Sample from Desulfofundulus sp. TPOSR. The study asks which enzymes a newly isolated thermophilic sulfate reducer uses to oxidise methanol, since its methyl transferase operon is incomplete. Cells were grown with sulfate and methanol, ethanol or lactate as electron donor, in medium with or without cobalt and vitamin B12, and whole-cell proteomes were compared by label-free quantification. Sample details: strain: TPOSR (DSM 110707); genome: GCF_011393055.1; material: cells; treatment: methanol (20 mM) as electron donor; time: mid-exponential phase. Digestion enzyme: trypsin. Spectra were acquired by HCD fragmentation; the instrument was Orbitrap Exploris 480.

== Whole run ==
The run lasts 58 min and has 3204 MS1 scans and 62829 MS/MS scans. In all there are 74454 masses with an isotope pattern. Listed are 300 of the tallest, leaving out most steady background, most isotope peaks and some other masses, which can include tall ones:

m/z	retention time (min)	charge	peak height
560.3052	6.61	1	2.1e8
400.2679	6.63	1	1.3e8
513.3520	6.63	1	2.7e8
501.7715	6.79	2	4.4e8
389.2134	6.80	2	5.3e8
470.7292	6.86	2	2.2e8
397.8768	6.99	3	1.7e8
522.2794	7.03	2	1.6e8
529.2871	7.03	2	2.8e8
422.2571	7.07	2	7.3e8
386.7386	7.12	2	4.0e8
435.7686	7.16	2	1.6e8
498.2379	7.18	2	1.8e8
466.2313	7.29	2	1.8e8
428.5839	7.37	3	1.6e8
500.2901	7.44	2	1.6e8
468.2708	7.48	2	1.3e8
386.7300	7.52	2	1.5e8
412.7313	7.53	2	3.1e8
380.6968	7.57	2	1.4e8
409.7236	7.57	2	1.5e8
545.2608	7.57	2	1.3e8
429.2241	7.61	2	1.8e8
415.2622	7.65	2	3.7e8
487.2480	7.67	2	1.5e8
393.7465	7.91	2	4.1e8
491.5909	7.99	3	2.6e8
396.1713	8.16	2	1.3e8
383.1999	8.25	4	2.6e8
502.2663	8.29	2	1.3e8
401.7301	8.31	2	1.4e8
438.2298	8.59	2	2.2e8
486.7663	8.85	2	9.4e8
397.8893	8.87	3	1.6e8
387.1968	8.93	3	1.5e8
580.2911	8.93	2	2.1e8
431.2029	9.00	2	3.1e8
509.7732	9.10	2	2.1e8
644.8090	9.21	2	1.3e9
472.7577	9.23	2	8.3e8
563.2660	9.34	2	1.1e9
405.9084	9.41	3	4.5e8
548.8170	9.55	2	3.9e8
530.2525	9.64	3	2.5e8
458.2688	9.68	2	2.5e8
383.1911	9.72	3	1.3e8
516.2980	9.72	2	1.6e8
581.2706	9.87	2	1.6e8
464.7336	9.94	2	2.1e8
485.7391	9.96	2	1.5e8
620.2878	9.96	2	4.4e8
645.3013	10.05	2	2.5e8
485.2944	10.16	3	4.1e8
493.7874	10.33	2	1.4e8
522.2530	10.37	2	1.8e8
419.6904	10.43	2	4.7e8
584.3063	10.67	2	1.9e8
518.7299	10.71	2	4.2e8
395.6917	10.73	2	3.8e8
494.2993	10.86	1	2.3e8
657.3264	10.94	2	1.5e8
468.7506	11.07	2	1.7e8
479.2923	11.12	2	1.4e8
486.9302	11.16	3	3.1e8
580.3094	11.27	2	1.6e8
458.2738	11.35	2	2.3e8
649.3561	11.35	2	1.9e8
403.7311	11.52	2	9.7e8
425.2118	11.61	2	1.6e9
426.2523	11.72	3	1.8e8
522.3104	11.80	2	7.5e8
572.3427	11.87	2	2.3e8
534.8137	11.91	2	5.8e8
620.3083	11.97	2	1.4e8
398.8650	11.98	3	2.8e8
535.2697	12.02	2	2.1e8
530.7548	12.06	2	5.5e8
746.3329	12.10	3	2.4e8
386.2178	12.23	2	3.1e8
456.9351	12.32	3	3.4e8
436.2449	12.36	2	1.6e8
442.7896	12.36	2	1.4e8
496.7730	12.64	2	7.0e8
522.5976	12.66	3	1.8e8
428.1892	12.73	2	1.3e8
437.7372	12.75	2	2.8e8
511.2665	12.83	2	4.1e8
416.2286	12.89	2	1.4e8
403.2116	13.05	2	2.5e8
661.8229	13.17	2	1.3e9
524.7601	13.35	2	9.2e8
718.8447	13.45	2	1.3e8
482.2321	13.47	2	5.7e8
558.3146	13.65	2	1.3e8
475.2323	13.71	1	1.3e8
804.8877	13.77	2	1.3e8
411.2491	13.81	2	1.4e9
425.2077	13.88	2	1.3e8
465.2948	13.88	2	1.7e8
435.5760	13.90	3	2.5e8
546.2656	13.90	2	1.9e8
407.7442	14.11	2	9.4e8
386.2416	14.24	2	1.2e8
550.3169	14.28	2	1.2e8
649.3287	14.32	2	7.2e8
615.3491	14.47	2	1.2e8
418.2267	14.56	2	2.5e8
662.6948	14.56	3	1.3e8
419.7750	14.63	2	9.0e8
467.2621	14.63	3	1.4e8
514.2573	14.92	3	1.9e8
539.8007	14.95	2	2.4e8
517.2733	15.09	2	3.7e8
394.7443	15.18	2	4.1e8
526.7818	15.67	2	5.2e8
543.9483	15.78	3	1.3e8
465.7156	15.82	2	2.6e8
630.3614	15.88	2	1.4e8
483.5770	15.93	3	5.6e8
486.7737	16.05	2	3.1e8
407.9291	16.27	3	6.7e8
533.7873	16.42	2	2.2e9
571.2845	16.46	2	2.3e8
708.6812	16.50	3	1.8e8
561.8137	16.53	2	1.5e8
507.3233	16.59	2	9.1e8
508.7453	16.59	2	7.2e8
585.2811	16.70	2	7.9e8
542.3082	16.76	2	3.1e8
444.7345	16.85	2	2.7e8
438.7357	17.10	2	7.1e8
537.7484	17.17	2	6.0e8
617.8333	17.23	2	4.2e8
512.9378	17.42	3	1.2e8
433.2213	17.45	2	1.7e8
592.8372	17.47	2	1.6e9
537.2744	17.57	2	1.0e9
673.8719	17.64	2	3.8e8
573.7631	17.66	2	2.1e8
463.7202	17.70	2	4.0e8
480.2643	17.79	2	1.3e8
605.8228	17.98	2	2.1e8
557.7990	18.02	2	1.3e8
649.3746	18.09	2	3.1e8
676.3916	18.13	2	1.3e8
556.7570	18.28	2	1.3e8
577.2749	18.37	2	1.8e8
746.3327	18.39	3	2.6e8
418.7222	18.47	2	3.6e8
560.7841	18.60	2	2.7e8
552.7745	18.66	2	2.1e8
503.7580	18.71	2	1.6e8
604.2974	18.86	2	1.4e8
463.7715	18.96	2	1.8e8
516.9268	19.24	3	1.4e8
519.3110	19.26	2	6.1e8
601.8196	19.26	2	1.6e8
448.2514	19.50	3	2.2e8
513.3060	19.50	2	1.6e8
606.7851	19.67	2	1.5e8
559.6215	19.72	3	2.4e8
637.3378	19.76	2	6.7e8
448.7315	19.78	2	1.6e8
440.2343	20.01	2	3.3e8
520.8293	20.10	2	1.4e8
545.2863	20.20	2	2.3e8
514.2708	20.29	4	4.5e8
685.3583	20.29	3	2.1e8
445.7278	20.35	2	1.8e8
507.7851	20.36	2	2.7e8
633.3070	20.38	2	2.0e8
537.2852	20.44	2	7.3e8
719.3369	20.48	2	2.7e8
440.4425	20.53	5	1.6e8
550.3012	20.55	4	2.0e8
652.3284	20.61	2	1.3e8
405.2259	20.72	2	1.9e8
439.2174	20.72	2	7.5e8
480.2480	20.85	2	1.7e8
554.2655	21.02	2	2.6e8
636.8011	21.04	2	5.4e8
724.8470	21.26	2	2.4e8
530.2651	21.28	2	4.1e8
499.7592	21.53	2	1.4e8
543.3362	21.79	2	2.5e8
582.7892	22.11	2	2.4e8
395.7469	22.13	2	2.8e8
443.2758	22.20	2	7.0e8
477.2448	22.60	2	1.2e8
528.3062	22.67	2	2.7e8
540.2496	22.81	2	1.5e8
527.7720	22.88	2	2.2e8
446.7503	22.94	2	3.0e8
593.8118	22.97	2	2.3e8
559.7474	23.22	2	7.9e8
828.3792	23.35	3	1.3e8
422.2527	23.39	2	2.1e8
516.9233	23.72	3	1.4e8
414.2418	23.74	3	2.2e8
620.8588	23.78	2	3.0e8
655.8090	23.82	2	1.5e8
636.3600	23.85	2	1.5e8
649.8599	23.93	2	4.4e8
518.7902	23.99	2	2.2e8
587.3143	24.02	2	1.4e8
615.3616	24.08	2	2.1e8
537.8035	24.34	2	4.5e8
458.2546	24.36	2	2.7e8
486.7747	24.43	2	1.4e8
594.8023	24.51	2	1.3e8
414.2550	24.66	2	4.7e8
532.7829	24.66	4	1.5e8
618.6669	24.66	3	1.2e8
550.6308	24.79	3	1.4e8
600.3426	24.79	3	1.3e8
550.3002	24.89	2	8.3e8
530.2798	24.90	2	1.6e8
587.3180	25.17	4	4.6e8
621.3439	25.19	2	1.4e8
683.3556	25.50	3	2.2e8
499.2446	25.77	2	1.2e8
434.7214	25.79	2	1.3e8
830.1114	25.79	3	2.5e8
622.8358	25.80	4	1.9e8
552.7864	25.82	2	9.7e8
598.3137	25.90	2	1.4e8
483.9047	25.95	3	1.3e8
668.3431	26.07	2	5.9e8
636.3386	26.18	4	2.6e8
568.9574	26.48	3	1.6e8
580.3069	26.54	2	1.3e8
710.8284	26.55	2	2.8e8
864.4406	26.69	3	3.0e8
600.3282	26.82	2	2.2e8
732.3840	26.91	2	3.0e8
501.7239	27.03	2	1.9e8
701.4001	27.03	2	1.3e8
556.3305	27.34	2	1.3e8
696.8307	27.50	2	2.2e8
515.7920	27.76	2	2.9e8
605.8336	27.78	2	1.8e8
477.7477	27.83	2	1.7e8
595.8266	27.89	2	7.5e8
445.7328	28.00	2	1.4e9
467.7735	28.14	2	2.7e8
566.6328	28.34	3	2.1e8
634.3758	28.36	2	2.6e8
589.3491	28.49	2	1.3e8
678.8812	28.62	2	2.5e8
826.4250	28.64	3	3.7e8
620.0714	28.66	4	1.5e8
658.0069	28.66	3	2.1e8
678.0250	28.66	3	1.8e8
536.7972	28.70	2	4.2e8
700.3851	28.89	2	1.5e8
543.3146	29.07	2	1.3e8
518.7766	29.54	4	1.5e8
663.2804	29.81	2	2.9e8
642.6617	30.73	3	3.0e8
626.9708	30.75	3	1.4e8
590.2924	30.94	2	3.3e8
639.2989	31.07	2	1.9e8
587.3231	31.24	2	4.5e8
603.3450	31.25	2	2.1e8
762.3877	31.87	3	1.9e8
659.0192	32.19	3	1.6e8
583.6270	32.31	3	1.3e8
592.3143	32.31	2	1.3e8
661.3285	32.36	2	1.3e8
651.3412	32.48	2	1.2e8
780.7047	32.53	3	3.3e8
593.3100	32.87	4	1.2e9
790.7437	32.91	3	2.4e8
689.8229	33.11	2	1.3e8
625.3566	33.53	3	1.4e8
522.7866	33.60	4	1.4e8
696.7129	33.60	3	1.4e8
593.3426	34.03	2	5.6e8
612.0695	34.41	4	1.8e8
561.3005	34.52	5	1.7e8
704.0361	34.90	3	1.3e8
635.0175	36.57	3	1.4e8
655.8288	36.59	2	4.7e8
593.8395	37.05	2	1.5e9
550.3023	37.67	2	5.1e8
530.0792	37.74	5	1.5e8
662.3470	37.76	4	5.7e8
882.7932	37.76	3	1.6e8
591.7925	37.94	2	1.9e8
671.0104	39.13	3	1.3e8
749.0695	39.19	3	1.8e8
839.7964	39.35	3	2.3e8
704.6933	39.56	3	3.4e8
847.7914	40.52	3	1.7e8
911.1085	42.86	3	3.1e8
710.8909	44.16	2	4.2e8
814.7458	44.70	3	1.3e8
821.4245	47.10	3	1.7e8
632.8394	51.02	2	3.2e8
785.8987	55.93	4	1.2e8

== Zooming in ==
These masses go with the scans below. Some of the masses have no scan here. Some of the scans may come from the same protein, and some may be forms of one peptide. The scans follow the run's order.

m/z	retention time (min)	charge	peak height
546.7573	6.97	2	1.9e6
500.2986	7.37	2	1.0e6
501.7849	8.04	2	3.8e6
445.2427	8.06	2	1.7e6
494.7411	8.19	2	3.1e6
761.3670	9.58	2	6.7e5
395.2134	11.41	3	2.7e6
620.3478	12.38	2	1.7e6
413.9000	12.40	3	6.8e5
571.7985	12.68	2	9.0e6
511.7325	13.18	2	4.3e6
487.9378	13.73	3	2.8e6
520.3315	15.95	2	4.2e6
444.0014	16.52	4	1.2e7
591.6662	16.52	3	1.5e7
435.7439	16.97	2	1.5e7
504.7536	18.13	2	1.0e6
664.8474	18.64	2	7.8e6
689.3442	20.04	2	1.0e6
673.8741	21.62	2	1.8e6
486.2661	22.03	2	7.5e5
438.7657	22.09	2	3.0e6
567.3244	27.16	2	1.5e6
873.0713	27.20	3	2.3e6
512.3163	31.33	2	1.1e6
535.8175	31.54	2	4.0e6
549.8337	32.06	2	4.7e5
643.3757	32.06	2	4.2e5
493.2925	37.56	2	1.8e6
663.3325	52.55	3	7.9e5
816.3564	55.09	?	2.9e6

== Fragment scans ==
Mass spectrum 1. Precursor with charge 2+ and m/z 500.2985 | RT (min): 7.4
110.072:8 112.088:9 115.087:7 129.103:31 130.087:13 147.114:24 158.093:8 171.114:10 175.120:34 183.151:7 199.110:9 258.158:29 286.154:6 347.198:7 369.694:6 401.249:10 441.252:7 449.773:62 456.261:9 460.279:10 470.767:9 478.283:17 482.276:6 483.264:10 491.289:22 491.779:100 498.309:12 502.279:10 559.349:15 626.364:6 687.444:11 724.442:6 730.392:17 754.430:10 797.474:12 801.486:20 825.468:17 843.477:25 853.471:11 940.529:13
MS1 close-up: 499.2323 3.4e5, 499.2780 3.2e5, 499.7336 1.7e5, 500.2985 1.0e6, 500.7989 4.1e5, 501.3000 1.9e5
Call: TPNKVIAEK - confident, 99%
From: CBS domain-containing protein (SAMN02745219_00019, A0A1M6A5Q1, Desulfofundulus thermosubterraneus)
Ion assignments:
y1: 147.114
y3: 347.198
y4: 460.279
y5: 559.349
y6: 687.444
y7: 801.486
y7++: 401.249
y8++: 449.773
b2: 199.110
b4: 441.252
b7: 724.442
b8: 853.471
y1-H2O: 129.103
y1-NH3: 130.087
a2: 171.114
prec-H2O++: 491.289
prec-NH3++: 491.779

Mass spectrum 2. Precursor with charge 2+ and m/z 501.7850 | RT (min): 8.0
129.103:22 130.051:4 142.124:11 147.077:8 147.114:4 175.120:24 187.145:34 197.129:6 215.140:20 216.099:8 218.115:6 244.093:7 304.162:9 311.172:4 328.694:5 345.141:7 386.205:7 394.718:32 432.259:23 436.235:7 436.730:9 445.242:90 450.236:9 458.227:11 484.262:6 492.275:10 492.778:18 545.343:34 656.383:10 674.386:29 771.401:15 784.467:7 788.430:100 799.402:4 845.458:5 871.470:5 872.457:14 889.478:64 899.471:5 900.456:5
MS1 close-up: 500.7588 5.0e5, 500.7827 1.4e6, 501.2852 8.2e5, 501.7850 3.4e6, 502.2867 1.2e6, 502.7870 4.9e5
Call: ITNEIKER - confident, 99%
From: CTP synthase (pyrG, A0A1M6KBS1, Desulfofundulus thermosubterraneus)
Ion assignments:
y1: 175.120
y2: 304.162
y3: 432.259
y4: 545.343
y5: 674.386
y6: 788.430
y6++: 394.718
y7: 889.478
y7++: 445.242
b2: 215.140
b4: 458.227
y5-H2O++: 328.694
y6-NH3: 771.401
y6-NH3++: 386.205
y7-H2O: 871.470
y7-NH3: 872.457
y7-H2O++: 436.235
y7-NH3++: 436.730
b2-H2O: 197.129
b3-H2O: 311.172
a2: 187.145
prec-H2O++: 492.778
internal TN: 216.099
internal NE: 244.093
internal TNE: 345.141

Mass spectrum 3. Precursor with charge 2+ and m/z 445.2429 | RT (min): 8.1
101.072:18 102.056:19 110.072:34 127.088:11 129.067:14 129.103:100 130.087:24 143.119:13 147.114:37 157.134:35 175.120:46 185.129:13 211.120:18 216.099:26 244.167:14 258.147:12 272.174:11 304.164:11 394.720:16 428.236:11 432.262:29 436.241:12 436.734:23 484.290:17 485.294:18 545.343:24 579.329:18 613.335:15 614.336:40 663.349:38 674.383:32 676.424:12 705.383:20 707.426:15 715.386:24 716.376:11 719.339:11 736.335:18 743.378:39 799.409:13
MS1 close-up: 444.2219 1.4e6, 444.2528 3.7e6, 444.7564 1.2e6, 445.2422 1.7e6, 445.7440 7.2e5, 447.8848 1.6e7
Against scan 2, this peptide measures about 113.08 Da lighter. Shared peaks include scan 2's y1, y2, y3, y4, y5 and y6++.
Call: TNEIKER - confident, 99%
From: CTP synthase (pyrG, A0A1M6KBS1, Desulfofundulus thermosubterraneus)
Ion assignments:
y1: 175.120
y2: 304.164
y3: 432.262
y4: 545.343
y5: 674.383
y6++: 394.720
b2: 216.099
prec-H2O++: 436.241
prec-NH3++: 436.734
immonium E: 102.056

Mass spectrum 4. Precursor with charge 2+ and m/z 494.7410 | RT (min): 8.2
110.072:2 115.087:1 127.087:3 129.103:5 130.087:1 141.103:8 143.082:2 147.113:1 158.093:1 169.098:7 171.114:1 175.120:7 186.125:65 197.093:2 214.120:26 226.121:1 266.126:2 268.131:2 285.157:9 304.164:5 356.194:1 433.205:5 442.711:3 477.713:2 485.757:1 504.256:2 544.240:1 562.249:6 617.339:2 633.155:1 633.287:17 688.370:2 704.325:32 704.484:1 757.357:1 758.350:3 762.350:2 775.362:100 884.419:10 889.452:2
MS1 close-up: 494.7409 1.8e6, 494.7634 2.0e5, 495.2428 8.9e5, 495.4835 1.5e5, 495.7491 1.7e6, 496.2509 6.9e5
Call: NVAAAEEER - confident, 99%
From: ATP synthase subunit b (atpF, A0A1M6HP03, Desulfofundulus thermosubterraneus)
Ion assignments:
y1: 175.120
y2: 304.164
y3: 433.205
y4: 562.249
y5: 633.287
y6: 704.325
y7: 775.362
b2: 214.120
b3: 285.157
b4: 356.194
y1-NH3: 158.093
y4-H2O: 544.240
y7-H2O: 757.357
b2-NH3: 197.093
b3-NH3: 268.131
a2: 186.125
internal AA-CO: 115.087
internal AA: 143.082
internal VA: 171.114

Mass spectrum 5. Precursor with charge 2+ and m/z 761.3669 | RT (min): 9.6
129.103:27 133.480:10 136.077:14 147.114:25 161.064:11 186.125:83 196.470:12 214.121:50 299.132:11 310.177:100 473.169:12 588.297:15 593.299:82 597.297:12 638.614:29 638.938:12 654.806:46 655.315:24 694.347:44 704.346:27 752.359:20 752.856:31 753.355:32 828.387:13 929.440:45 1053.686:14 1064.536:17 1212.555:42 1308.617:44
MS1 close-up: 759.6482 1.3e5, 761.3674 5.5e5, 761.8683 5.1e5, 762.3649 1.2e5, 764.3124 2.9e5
Call: NVDENQKTPADYK - confident, 99%
From: Thioredoxin (SAMN02745219_02295, A0A1M6IDZ2, Desulfofundulus thermosubterraneus)
Ion assignments:
y1: 147.114
y2: 310.177
y5: 593.299
y6: 694.347
y9: 1064.536
y10++: 597.297
y11: 1308.617
y11++: 654.806
y12++: 704.346
b2: 214.121
b7: 828.387
b8: 929.440
b11: 1212.555
y1-H2O: 129.103
y10-H2O++: 588.297
a2: 186.125
prec-H2O++: 752.359
prec-NH3++: 752.856
immonium Y: 136.077
prec-NH3++ isotope: 753.355

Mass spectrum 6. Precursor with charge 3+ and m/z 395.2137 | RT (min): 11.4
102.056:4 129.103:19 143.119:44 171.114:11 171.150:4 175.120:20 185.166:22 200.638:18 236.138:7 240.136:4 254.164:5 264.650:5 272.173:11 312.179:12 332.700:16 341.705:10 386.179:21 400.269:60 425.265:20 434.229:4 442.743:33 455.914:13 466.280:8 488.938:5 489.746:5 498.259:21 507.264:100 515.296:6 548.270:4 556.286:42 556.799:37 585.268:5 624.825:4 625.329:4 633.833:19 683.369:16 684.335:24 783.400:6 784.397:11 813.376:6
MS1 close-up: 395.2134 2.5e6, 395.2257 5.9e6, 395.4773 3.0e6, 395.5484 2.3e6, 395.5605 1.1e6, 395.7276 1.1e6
Call: AVEFRDKYR - confident, 98%
From: Chromosomal replication initiator protein DnaA (dnaA, A0A1M6D235, Desulfofundulus thermosubterraneus)
Ion assignments:
y1: 175.120
y3: 466.280
y6++: 442.743
y7++: 507.264
y8++: 556.799
b2: 171.114
y6-NH3++: 434.229
y7-H2O++: 498.259
a2: 143.119
immonium E: 102.056
Probable second peptide in the scan: GRGDLGLDPRK [z=3] - b4 386.179, y3 400.269, y4 515.296, b6 556.286, b8 784.397

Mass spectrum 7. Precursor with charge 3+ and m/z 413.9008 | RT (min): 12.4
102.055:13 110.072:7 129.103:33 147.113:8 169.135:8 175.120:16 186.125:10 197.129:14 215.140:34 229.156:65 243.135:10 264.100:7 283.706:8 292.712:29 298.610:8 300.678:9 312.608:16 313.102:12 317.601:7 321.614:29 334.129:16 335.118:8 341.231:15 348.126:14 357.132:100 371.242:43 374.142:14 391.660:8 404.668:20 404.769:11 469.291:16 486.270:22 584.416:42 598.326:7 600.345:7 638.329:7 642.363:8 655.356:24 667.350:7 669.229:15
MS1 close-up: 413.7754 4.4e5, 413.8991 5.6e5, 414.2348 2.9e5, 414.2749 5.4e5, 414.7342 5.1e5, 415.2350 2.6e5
Call: RAIQEGVDPVR - confident, 99%
From: Adenine deaminase (ade, A0A1M6IH43, Desulfofundulus thermosubterraneus)
Ion assignments:
y1: 175.120
y3: 371.242
y3++: 186.125
y4: 486.270
y6: 642.363
b3: 341.231
b4: 469.291
b6: 655.356
b6-NH3: 638.329
immonium E: 102.055

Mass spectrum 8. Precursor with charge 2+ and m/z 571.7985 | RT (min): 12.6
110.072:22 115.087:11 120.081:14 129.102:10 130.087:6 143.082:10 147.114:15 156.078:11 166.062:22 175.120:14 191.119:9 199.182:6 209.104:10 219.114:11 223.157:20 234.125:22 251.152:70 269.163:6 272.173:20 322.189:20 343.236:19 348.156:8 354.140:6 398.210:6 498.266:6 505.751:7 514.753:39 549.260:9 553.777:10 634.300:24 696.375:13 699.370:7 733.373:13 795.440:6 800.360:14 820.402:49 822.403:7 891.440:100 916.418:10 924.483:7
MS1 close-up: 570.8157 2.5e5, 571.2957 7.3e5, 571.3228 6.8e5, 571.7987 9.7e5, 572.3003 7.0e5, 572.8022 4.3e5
Call: FAEVHTDPVK - confident, 98%
From: [methyl-Co(III) methanol-specific corrinoid protein]:coenzyme M methyltransferase (SAMN02745219_02139, A0A1M6HX35, Desulfofundulus thermosubterraneus)
Ion assignments:
y1: 147.114
y3: 343.236
y6: 696.375
y7: 795.440
y8: 924.483
y9++: 498.266
b2: 219.114
b3: 348.156
b7: 800.360
y1-H2O: 129.102
y1-NH3: 130.087
a2: 191.119
internal HTD: 354.140
immonium H: 110.072
immonium F: 120.081
Probable second peptide in the scan: LHASVGAAMER [z=2] - y1 175.120, b2 251.152, b3 322.189, y6 634.300, y7 733.373, y8 820.402, y9 891.440

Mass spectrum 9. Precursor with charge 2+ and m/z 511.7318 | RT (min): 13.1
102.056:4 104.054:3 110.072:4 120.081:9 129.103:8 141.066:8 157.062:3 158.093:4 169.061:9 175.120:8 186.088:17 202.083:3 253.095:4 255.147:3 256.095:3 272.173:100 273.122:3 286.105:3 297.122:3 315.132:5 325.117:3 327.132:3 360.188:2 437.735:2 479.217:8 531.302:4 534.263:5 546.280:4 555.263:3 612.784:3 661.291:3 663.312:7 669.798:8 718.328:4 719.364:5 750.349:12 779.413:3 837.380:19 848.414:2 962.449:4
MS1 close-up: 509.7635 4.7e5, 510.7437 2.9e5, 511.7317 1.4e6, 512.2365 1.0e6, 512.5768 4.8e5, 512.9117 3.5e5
Call: ANSSEFDPR - confident, 99%
From: CTP synthase (pyrG, A0A1M6KBS1, Desulfofundulus thermosubterraneus)
Ion assignments:
y1: 175.120
y2: 272.173
y4: 534.263
y5: 663.312
y6: 750.349
y7: 837.380
b2: 186.088
b3: 273.122
y2-NH3: 255.147
b2-NH3: 169.061
b3-NH3: 256.095
a2: 158.093
internal NS: 202.083
immonium E: 102.056
immonium F: 120.081

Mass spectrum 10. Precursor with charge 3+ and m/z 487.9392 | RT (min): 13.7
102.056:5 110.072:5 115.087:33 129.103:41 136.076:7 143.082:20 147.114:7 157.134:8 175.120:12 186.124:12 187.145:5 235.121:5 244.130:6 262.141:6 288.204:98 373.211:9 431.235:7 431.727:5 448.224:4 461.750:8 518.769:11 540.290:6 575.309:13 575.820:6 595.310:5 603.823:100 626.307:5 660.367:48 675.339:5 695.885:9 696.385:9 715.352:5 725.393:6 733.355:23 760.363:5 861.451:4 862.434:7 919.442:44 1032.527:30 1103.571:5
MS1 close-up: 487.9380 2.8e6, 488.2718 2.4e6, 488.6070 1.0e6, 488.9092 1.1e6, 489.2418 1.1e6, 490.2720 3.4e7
Call: AAIGINPREHDIR - confident, 99%
From: Glycine--tRNA ligase alpha subunit (glyQ, A0A1M6A5V3, Desulfofundulus thermosubterraneus)
Ion assignments:
y1: 175.120
y2: 288.204
y4: 540.290
y8++: 518.769
y9++: 575.309
y10++: 603.823
y11++: 660.367
y12++: 695.885
b2: 143.082
y10-NH3++: 595.310
a2: 115.087
immonium E: 102.056
immonium H: 110.072
y12++ isotope: 696.385

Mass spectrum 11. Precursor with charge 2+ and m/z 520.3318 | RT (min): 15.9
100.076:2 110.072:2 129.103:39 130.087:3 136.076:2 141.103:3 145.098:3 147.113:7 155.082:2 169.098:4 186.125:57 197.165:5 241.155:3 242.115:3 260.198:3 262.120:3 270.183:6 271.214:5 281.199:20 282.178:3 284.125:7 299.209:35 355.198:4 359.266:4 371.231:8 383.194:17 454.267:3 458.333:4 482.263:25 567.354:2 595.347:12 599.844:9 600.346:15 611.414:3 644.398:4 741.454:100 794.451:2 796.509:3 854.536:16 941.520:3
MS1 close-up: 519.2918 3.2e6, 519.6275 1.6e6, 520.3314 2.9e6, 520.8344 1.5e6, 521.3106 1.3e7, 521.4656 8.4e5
Call: GKIPADVVIK - confident, 99%
From: Adenine deaminase (ade, A0A1M6IH43, Desulfofundulus thermosubterraneus)
Ion assignments:
y1: 147.113
y2: 260.198
y3: 359.266
y4: 458.333
y6: 644.398
y7: 741.454
y7++: 371.231
y8: 854.536
b2: 186.125
b3: 299.209
y1-H2O: 129.103
y1-NH3: 130.087
b2-NH3: 169.098
b3-H2O: 281.199
a3: 271.214
internal PAD: 284.125
internal PADV: 383.194
internal PADVV: 482.263
internal PADVVI: 595.347

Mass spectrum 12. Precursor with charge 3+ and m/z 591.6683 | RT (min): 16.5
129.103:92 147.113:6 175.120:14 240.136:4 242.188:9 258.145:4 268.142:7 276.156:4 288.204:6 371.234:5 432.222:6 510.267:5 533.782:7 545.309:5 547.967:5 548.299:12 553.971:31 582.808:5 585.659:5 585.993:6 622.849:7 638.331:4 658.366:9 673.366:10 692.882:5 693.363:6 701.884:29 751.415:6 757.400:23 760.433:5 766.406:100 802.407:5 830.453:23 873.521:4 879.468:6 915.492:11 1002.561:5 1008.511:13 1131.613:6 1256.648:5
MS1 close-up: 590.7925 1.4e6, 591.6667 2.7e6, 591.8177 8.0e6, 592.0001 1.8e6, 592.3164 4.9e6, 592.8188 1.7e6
Call: IKESALEEIAREKEK - confident, 99%
From: ATP synthase subunit b (atpF, A0A1M6HP03, Desulfofundulus thermosubterraneus)
Ion assignments:
y1: 147.113
y2: 276.156
y6: 760.433
y7: 873.521
y8: 1002.561
y9: 1131.613
y10++: 622.849
y11++: 658.366
y12++: 701.884
y13++: 766.406
y14++: 830.453
y14+++: 553.971
b2: 242.188
b3: 371.234
y1-H2O: 129.103
y2-H2O: 258.145
y12-H2O++: 692.882
y13-H2O++: 757.400
prec-H2O+++: 585.659
prec-NH3+++: 585.993

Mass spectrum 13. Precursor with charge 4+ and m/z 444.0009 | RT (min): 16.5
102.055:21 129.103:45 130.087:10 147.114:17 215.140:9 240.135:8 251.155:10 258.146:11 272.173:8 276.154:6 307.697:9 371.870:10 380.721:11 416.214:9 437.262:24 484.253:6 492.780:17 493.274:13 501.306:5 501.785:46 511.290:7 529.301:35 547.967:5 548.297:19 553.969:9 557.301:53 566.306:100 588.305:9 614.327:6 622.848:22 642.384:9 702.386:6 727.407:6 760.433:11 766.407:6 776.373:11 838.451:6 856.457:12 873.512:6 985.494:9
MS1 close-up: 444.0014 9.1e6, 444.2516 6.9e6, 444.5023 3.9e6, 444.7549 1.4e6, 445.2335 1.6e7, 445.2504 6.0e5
The same neutral mass as scan 12, at another charge and at about the same time. The peaks in common include scan 12's y1, y2, y6, y7, y10++, y13++ and y14+++.
Call: IKESALEEIAREKEK - confident, 99%
From: ATP synthase subunit b (atpF, A0A1M6HP03, Desulfofundulus thermosubterraneus)
Ion assignments:
y1: 147.114
y2: 276.154
y6: 760.433
y6++: 380.721
y7: 873.512
y7++: 437.262
y8++: 501.785
y9++: 566.306
y10++: 622.848
y13++: 766.407
y14+++: 553.969
b5: 529.301
b6: 642.384
y1-H2O: 129.103
y1-NH3: 130.087
y2-H2O: 258.146
y8-H2O++: 492.780
y8-NH3++: 493.274
y9-H2O++: 557.301
y10-NH3++: 614.327
b5-H2O: 511.290
a5: 501.306
internal KESA: 416.214
immonium E: 102.055

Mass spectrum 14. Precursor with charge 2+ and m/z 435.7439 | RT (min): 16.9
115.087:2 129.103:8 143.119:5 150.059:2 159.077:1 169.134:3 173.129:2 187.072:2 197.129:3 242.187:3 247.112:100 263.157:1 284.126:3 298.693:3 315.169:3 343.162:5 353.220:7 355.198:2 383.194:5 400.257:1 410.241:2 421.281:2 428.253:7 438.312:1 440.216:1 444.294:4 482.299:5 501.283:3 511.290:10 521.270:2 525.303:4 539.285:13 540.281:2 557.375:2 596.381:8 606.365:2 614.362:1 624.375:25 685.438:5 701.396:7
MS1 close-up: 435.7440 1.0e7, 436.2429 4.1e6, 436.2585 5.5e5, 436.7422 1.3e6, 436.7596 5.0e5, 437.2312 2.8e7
Call: IKGEPVPM - confident, 98%
From: a variant or close relative of Septum site-determining protein MinD (SAMN02745219_01489, A0A1M6FJB3, Desulfofundulus thermosubterraneus)
Ion assignments:
y1: 150.059
y2: 247.112
b2: 242.187
b4: 428.253
b5: 525.303
b5++: 263.157
b6: 624.375
b4-H2O: 410.241
b6-H2O: 606.365
a4: 400.257
a6: 596.381
internal GE-CO: 159.077
internal PV-CO: 169.134
internal GE: 187.072
internal PV: 197.129
internal GEP: 284.126
internal KGE: 315.169
internal GEPV: 383.194

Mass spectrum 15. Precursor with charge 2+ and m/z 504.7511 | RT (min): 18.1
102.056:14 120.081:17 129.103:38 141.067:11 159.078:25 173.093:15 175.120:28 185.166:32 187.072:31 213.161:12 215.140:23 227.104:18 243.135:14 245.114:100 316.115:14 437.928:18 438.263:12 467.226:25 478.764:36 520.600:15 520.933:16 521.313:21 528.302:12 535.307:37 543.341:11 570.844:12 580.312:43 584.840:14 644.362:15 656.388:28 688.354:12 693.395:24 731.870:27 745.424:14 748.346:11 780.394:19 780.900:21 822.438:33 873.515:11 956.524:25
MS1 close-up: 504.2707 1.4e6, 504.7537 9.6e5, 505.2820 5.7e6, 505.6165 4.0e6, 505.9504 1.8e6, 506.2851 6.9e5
Call: GEEIIYER - fairly confident, 90%
From: CTP synthase (pyrG, A0A1M6KBS1, Desulfofundulus thermosubterraneus)
Ion assignments:
y1: 175.120
y3: 467.226
y4: 580.312
y5: 693.395
y6: 822.438
b2: 187.072
b3: 316.115
a2: 159.078
immonium E: 102.056

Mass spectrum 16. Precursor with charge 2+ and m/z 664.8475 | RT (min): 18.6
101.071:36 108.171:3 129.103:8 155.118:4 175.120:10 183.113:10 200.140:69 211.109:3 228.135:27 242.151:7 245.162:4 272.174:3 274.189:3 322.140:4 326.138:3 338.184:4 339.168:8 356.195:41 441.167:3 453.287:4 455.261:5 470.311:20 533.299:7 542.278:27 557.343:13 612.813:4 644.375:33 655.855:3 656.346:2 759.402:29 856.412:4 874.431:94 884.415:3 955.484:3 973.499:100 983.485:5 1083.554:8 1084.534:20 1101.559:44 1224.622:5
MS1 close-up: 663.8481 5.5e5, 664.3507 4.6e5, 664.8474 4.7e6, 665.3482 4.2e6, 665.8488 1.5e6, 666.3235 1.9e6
Call: NLQVDDSSPVVR - confident, 99%
From: Ferredoxin (SAMN02745219_01618, A0A1M6G4D0, Desulfofundulus thermosubterraneus)
Ion assignments:
y1: 175.120
y2: 274.189
y4: 470.311
y5: 557.343
y6: 644.375
y7: 759.402
y8: 874.431
y9: 973.499
y10: 1101.559
b2: 228.135
b3: 356.195
b4: 455.261
y4-NH3: 453.287
y8-H2O: 856.412
y9-H2O: 955.484
y10-H2O: 1083.554
y10-NH3: 1084.534
y10-H2O++: 542.278
b2-NH3: 211.109
b3-H2O: 338.184
b3-NH3: 339.168
a2: 200.140
internal LQ: 242.151
immonium Q: 101.071

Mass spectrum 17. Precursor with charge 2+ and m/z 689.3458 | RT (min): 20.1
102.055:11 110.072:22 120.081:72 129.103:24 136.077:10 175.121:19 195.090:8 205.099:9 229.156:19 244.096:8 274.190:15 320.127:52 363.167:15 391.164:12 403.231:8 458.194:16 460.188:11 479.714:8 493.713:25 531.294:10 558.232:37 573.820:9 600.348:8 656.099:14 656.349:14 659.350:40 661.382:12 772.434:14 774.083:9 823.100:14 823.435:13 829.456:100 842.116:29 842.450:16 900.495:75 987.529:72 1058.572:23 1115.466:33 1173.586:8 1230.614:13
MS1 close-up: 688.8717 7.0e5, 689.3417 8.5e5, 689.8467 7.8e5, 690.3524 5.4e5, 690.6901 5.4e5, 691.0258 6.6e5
Call: FGDASAGLQQEVR - confident, 99%
From: Putative transposase, YhgA-like (SAMN02745219_03524, A0A1M6MTU8, Desulfofundulus thermosubterraneus)
Ion assignments:
y1: 175.121
y2: 274.190
y3: 403.231
y4: 531.294
y5: 659.350
y6: 772.434
y7: 829.456
y8: 900.495
y9: 987.529
y10: 1058.572
y11: 1173.586
y12: 1230.614
b2: 205.099
b3: 320.127
b4: 391.164
b5-H2O: 460.188
a4: 363.167
internal GDA: 244.096
immonium E: 102.055
immonium F: 120.081

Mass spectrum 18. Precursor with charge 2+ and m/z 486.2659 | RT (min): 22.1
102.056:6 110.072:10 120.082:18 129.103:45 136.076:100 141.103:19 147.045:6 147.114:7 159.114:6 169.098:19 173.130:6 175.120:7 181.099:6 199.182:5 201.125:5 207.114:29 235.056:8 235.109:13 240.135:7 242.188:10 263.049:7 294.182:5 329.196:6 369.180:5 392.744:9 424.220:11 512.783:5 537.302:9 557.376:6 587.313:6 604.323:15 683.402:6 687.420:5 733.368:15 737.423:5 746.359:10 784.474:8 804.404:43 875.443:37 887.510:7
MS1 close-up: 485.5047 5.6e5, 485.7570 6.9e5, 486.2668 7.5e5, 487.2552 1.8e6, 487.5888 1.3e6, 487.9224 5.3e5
Call: YASIIKNY - tentative, 45%
From: Chromosomal replication initiator protein DnaA (dnaA, A0A1M6D235, Desulfofundulus thermosubterraneus), if the peptide is right
Ion assignments:
y3: 424.220
y4: 537.302
y6: 737.423
b2: 235.109
a2: 207.114
immonium Y: 136.076

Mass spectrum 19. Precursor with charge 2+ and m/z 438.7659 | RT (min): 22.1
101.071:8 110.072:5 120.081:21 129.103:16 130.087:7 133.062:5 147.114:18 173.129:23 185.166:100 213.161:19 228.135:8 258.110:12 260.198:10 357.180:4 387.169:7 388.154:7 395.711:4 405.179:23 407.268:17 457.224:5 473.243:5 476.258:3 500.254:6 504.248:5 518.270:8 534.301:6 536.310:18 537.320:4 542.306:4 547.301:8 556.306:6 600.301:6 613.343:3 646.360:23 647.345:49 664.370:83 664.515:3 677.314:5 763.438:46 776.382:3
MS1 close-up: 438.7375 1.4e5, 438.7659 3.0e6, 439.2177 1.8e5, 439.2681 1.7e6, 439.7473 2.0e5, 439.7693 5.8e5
Call: LVQEFIK - confident, 99%
From: ATP synthase subunit b (atpF, A0A1M6HP03, Desulfofundulus thermosubterraneus)
Ion assignments:
y1: 147.114
y2: 260.198
y3: 407.268
y4: 536.310
y5: 664.370
y6: 763.438
b2: 213.161
y1-H2O: 129.103
y1-NH3: 130.087
y5-H2O: 646.360
y5-NH3: 647.345
b5-NH3: 600.301
a2: 185.166
internal VQ: 228.135
internal QE: 258.110
internal VQE: 357.180
internal QEF-H2O: 387.169
internal QEF: 405.179
internal VQEF: 504.248
immonium Q: 101.071
immonium F: 120.081

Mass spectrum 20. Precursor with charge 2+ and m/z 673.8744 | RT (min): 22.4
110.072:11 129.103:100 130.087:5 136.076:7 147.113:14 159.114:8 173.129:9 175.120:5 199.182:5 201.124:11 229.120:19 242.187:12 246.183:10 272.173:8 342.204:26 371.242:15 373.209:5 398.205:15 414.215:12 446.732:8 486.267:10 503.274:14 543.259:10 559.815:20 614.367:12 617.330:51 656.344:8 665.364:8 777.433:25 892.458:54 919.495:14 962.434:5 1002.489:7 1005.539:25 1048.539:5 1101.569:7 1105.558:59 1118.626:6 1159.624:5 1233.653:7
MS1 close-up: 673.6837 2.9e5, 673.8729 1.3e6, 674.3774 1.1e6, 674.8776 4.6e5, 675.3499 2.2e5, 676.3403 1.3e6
Call: IDIIDYKDVPR - confident, 99%
From: Small ribosomal subunit protein bS18 (rpsR, A0A1M6D4E3, Desulfofundulus thermosubterraneus)
Ion assignments:
y1: 175.120
y2: 272.173
y3: 371.242
y4: 486.267
y5: 614.367
y6: 777.433
y7: 892.458
y7++: 446.732
y8: 1005.539
y8++: 503.274
y9: 1118.626
y9++: 559.815
y10: 1233.653
y10++: 617.330
b2: 229.120
b3: 342.204
a2: 201.124
prec-NH3++: 665.364
immonium Y: 136.076

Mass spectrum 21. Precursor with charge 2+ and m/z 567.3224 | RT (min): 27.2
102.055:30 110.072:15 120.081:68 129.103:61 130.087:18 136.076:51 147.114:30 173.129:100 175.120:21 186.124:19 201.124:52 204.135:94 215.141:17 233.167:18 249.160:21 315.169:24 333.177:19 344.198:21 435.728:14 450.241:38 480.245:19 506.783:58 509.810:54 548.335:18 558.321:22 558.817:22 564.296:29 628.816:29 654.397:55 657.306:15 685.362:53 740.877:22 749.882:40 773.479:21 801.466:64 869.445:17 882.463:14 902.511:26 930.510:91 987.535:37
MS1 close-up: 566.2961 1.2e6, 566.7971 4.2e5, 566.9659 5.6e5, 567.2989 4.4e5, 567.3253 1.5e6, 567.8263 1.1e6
Call: DRVLGLFEGK - confident, 98%
From: [methyl-Co(III) methanol-specific corrinoid protein]:coenzyme M methyltransferase (SAMN02745219_02139, A0A1M6HX35, Desulfofundulus thermosubterraneus)
Ion assignments:
y1: 147.114
y2: 204.135
y3: 333.177
y4: 480.245
y9++: 509.810
b6: 654.397
b7: 801.466
b8: 930.510
b9: 987.535
y1-H2O: 129.103
y1-NH3: 130.087
y2-H2O: 186.124
y3-H2O: 315.169
a8: 902.511
prec-H2O++: 558.321
immonium E: 102.055
immonium F: 120.081

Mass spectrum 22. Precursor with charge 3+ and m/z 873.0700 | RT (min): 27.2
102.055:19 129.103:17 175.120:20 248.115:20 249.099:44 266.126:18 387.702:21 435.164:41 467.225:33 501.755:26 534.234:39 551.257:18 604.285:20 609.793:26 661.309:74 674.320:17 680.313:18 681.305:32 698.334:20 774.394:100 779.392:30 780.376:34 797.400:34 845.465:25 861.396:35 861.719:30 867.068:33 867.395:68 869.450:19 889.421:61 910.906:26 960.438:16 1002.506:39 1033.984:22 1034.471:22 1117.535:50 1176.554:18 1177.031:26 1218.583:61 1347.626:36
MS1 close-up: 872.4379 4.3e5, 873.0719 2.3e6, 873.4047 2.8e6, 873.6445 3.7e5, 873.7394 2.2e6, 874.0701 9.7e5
Call: QHGEVFVTEDGAETDLDLGHYER - confident, 99%
From: CTP synthase (pyrG, A0A1M6KBS1, Desulfofundulus thermosubterraneus)
Ion assignments:
y1: 175.120
y3: 467.225
y4: 604.285
y5: 661.309
y6: 774.394
y6++: 387.702
y7: 889.421
y8: 1002.506
y8++: 501.755
y9: 1117.535
y10: 1218.583
y10++: 609.793
y11: 1347.626
y11++: 674.320
y16++: 910.906
y17++: 960.438
y18++: 1033.984
y21++: 1176.554
b2: 266.126
b5: 551.257
b6: 698.334
b7: 797.400
b2-H2O: 248.115
b2-NH3: 249.099
b4-NH3: 435.164
b5-NH3: 534.234
b6-H2O: 680.313
b6-NH3: 681.305
b7-H2O: 779.392
b7-NH3: 780.376
prec-H2O+++: 867.068
prec-NH3+++: 867.395
immonium E: 102.055

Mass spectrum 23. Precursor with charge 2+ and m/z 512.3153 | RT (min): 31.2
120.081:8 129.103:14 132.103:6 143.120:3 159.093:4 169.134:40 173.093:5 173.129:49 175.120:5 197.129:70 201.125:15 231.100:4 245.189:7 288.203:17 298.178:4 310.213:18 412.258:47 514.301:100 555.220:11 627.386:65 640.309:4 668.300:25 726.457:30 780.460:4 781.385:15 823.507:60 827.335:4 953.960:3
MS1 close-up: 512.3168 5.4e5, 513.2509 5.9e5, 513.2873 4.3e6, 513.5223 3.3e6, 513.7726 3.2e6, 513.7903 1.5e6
Call: SLPVIPELR - leaning, 65%; alternatively SLPVLPELR - doubtful, 35%
From: Adenine deaminase (ade, A0A1M6IH43, Desulfofundulus thermosubterraneus)
Ion assignments, taking the likeliest candidate:
y1: 175.120
y2: 288.203
y4: 514.301
y5: 627.386
y6: 726.457
y7: 823.507
y7++: 412.258
b2: 201.125
b3: 298.178
a2: 173.129
internal PV-CO: 169.134
internal PV: 197.129
internal LPV: 310.213

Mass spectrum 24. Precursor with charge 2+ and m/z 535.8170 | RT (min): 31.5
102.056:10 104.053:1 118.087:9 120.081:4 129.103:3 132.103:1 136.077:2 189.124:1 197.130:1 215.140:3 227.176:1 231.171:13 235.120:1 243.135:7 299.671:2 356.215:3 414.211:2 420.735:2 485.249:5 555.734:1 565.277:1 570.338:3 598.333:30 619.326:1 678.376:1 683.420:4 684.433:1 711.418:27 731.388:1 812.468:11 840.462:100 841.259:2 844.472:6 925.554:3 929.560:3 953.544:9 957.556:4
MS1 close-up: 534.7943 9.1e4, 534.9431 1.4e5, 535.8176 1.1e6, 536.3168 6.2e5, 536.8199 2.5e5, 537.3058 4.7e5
Call: RQEAILEIV - confident, 99%
From: CBS domain-containing protein (SAMN02745219_00019, A0A1M6A5Q1, Desulfofundulus thermosubterraneus)
Ion assignments:
y1: 118.087
y2: 231.171
b3: 414.211
b4: 485.249
b5: 598.333
b5++: 299.671
b6: 711.418
b6++: 356.215
b7: 840.462
b7++: 420.735
b8: 953.544
a5: 570.338
a6: 683.420
a7: 812.468
a8: 925.554
internal LE-CO: 215.140
internal IL: 227.176
internal LE: 243.135
immonium E: 102.056

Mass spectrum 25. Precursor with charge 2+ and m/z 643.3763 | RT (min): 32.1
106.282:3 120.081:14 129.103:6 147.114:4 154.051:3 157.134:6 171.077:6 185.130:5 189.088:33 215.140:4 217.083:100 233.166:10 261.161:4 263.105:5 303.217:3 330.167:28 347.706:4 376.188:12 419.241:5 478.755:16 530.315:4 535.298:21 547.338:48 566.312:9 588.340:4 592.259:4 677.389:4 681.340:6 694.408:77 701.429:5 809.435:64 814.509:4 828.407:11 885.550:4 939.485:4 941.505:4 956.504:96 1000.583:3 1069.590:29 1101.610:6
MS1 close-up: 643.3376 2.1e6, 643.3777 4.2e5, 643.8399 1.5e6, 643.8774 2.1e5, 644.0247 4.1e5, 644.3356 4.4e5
Call: LATDALLEQAIK - confident, 99%
From: Chromosomal replication initiator protein DnaA (dnaA, A0A1M6D235, Desulfofundulus thermosubterraneus)
Ion assignments:
y1: 147.114
y5: 588.340
y6: 701.429
y7: 814.509
y8: 885.550
y9: 1000.583
y10: 1101.610
b2: 185.130
y1-H2O: 129.103
b8-H2O: 809.435
a2: 157.134

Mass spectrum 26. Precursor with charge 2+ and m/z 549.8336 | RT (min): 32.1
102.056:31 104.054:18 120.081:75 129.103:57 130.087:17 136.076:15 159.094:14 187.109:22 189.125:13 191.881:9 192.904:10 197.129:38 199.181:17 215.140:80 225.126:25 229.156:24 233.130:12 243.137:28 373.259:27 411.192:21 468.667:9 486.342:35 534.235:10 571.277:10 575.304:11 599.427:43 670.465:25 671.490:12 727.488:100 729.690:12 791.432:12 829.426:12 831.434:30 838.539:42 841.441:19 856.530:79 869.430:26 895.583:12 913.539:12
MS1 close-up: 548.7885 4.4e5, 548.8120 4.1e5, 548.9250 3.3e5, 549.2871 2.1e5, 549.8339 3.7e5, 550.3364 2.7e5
Call: ELEGALIRVV - confident, 99%
From: Chromosomal replication initiator protein DnaA (dnaA, A0A1M6D235, Desulfofundulus thermosubterraneus)
Ion assignments:
y3: 373.259
y4: 486.342
y5: 599.427
y6: 670.465
y7: 727.488
y8: 856.530
b2: 243.137
b2-H2O: 225.126
b4-H2O: 411.192
a1: 102.056
a2: 215.140

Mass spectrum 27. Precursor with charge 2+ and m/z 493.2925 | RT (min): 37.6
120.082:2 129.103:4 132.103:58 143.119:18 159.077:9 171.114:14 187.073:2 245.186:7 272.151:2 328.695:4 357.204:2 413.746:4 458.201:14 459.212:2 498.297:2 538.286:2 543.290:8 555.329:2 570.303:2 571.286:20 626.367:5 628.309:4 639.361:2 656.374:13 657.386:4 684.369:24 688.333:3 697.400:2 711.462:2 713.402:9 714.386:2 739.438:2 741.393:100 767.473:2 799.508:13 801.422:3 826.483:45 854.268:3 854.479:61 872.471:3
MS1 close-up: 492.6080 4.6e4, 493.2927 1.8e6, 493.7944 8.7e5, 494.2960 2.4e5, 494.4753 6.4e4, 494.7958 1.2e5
Call: DADRIIGLL - confident, 99%
From: Septum site-determining protein MinD (SAMN02745219_01489, A0A1M6FJB3, Desulfofundulus thermosubterraneus)
Ion assignments:
y1: 132.103
y2: 245.186
y7: 799.508
b2: 187.073
b4: 458.201
b5: 571.286
b6: 684.369
b7: 741.393
b8: 854.479
a2: 159.077
a5: 543.290
a6: 656.374
a7: 713.402
a8: 826.483
internal IG-CO: 143.119
internal IG: 171.114

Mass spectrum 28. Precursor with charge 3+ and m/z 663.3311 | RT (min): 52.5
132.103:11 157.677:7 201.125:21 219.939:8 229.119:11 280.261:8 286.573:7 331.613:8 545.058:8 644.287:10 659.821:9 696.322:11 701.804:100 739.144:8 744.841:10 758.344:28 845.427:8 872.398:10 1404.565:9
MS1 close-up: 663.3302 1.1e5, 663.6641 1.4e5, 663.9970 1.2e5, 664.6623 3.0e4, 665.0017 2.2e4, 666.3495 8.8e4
Call: MVRHGDMMSIEDIIDIL - fairly confident, 90%
From: Septum site-determining protein MinD (SAMN02745219_01489, A0A1M6FJB3, Desulfofundulus thermosubterraneus)
Ion assignments:
y1: 132.103
b6: 696.322
b11++: 644.287
b12++: 701.804
b13++: 758.344
b15++: 872.398
internal SI: 201.125
internal DI: 229.119

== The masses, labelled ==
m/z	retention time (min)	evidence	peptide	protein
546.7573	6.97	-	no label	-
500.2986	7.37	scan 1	TPNKVIAEK	CBS domain-containing protein (A0A1M6A5Q1)
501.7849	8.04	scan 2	ITNEIKER	pyrG
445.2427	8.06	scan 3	TNEIKER	pyrG
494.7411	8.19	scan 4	NVAAAEEER	atpF
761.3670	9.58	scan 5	NVDENQKTPADYK	Thioredoxin (A0A1M6IDZ2)
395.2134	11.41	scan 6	AVEFRDKYR	dnaA
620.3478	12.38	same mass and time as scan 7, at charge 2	RAIQEGVDPVR	ade
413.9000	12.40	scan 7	RAIQEGVDPVR	ade
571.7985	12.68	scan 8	FAEVHTDPVK	[methyl-Co(III) methanol-specific corrinoid protein]:coenzyme M methyltransferase (A0A1M6HX35)
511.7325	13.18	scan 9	ANSSEFDPR	pyrG
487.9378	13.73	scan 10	AAIGINPREHDIR	glyQ
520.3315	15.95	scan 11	GKIPADVVIK	ade
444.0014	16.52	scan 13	IKESALEEIAREKEK	atpF
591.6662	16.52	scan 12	IKESALEEIAREKEK	atpF
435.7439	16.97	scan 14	IKGEPVPM	a variant or close relative of Septum site-determining protein MinD (A0A1M6FJB3)
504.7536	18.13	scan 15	GEEIIYER	pyrG
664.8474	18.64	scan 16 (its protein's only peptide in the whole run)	NLQVDDSSPVVR	Ferredoxin (A0A1M6G4D0) (rests on one peptide)
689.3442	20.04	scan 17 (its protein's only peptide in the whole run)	FGDASAGLQQEVR	Putative transposase, YhgA-like (A0A1M6MTU8) (rests on one peptide)
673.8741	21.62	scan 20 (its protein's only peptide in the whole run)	IDIIDYKDVPR	rpsR (rests on one peptide)
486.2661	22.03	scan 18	YASIIKNY (only a guess)	dnaA, if the peptide is right
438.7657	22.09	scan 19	LVQEFIK	atpF
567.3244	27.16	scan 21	DRVLGLFEGK	[methyl-Co(III) methanol-specific corrinoid protein]:coenzyme M methyltransferase (A0A1M6HX35)
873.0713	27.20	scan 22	QHGEVFVTEDGAETDLDLGHYER	pyrG
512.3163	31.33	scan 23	SLPVIPELR (I or L uncertain)	ade
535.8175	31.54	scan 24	RQEAILEIV	CBS domain-containing protein (A0A1M6A5Q1)
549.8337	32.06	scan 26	ELEGALIRVV	dnaA
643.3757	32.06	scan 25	LATDALLEQAIK	dnaA
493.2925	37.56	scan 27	DADRIIGLL	Septum site-determining protein MinD (A0A1M6FJB3)
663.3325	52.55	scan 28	MVRHGDMMSIEDIIDIL	Septum site-determining protein MinD (A0A1M6FJB3)
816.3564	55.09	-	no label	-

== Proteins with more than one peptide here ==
- Scans 1 and 24: 2 peptides of CBS domain-containing protein (SAMN02745219_00019, A0A1M6A5Q1, Desulfofundulus thermosubterraneus). These scans cover residues 6-14 and 63-71 of its 212 residues.
- Scans 2, 3, 9, 15 and 22: 5 peptides of CTP synthase (pyrG, A0A1M6KBS1, Desulfofundulus thermosubterraneus). These scans cover residues 55-77, 118-125, 401-409 and 451-458 of its 536 residues.
- Scans 4, 12, 13 and 19: 3 peptides of ATP synthase subunit b (atpF, A0A1M6HP03, Desulfofundulus thermosubterraneus). These scans cover residues 46-54, 104-118 and 151-157 of its 164 residues.
- Scans 6, 25 and 26: 3 peptides of Chromosomal replication initiator protein DnaA (dnaA, A0A1M6D235, Desulfofundulus thermosubterraneus). These scans cover residues 195-203, 311-320 and 425-436 of its 446 residues. Scan 18 may belong here too.
- Scans 7, 11 and 23: 3 peptides of Adenine deaminase (ade, A0A1M6IH43, Desulfofundulus thermosubterraneus). These scans cover residues 23-32, 307-317 and 570-578 of its 601 residues.
- Scans 8 and 21: 2 peptides of [methyl-Co(III) methanol-specific corrinoid protein]:coenzyme M methyltransferase (SAMN02745219_02139, A0A1M6HX35, Desulfofundulus thermosubterraneus). These scans cover residues 7-16 and 42-51 of its 350 residues.
- Scans 14, 27 and 28: 3 peptides of Septum site-determining protein MinD (SAMN02745219_01489, A0A1M6FJB3, Desulfofundulus thermosubterraneus) or of its close relatives.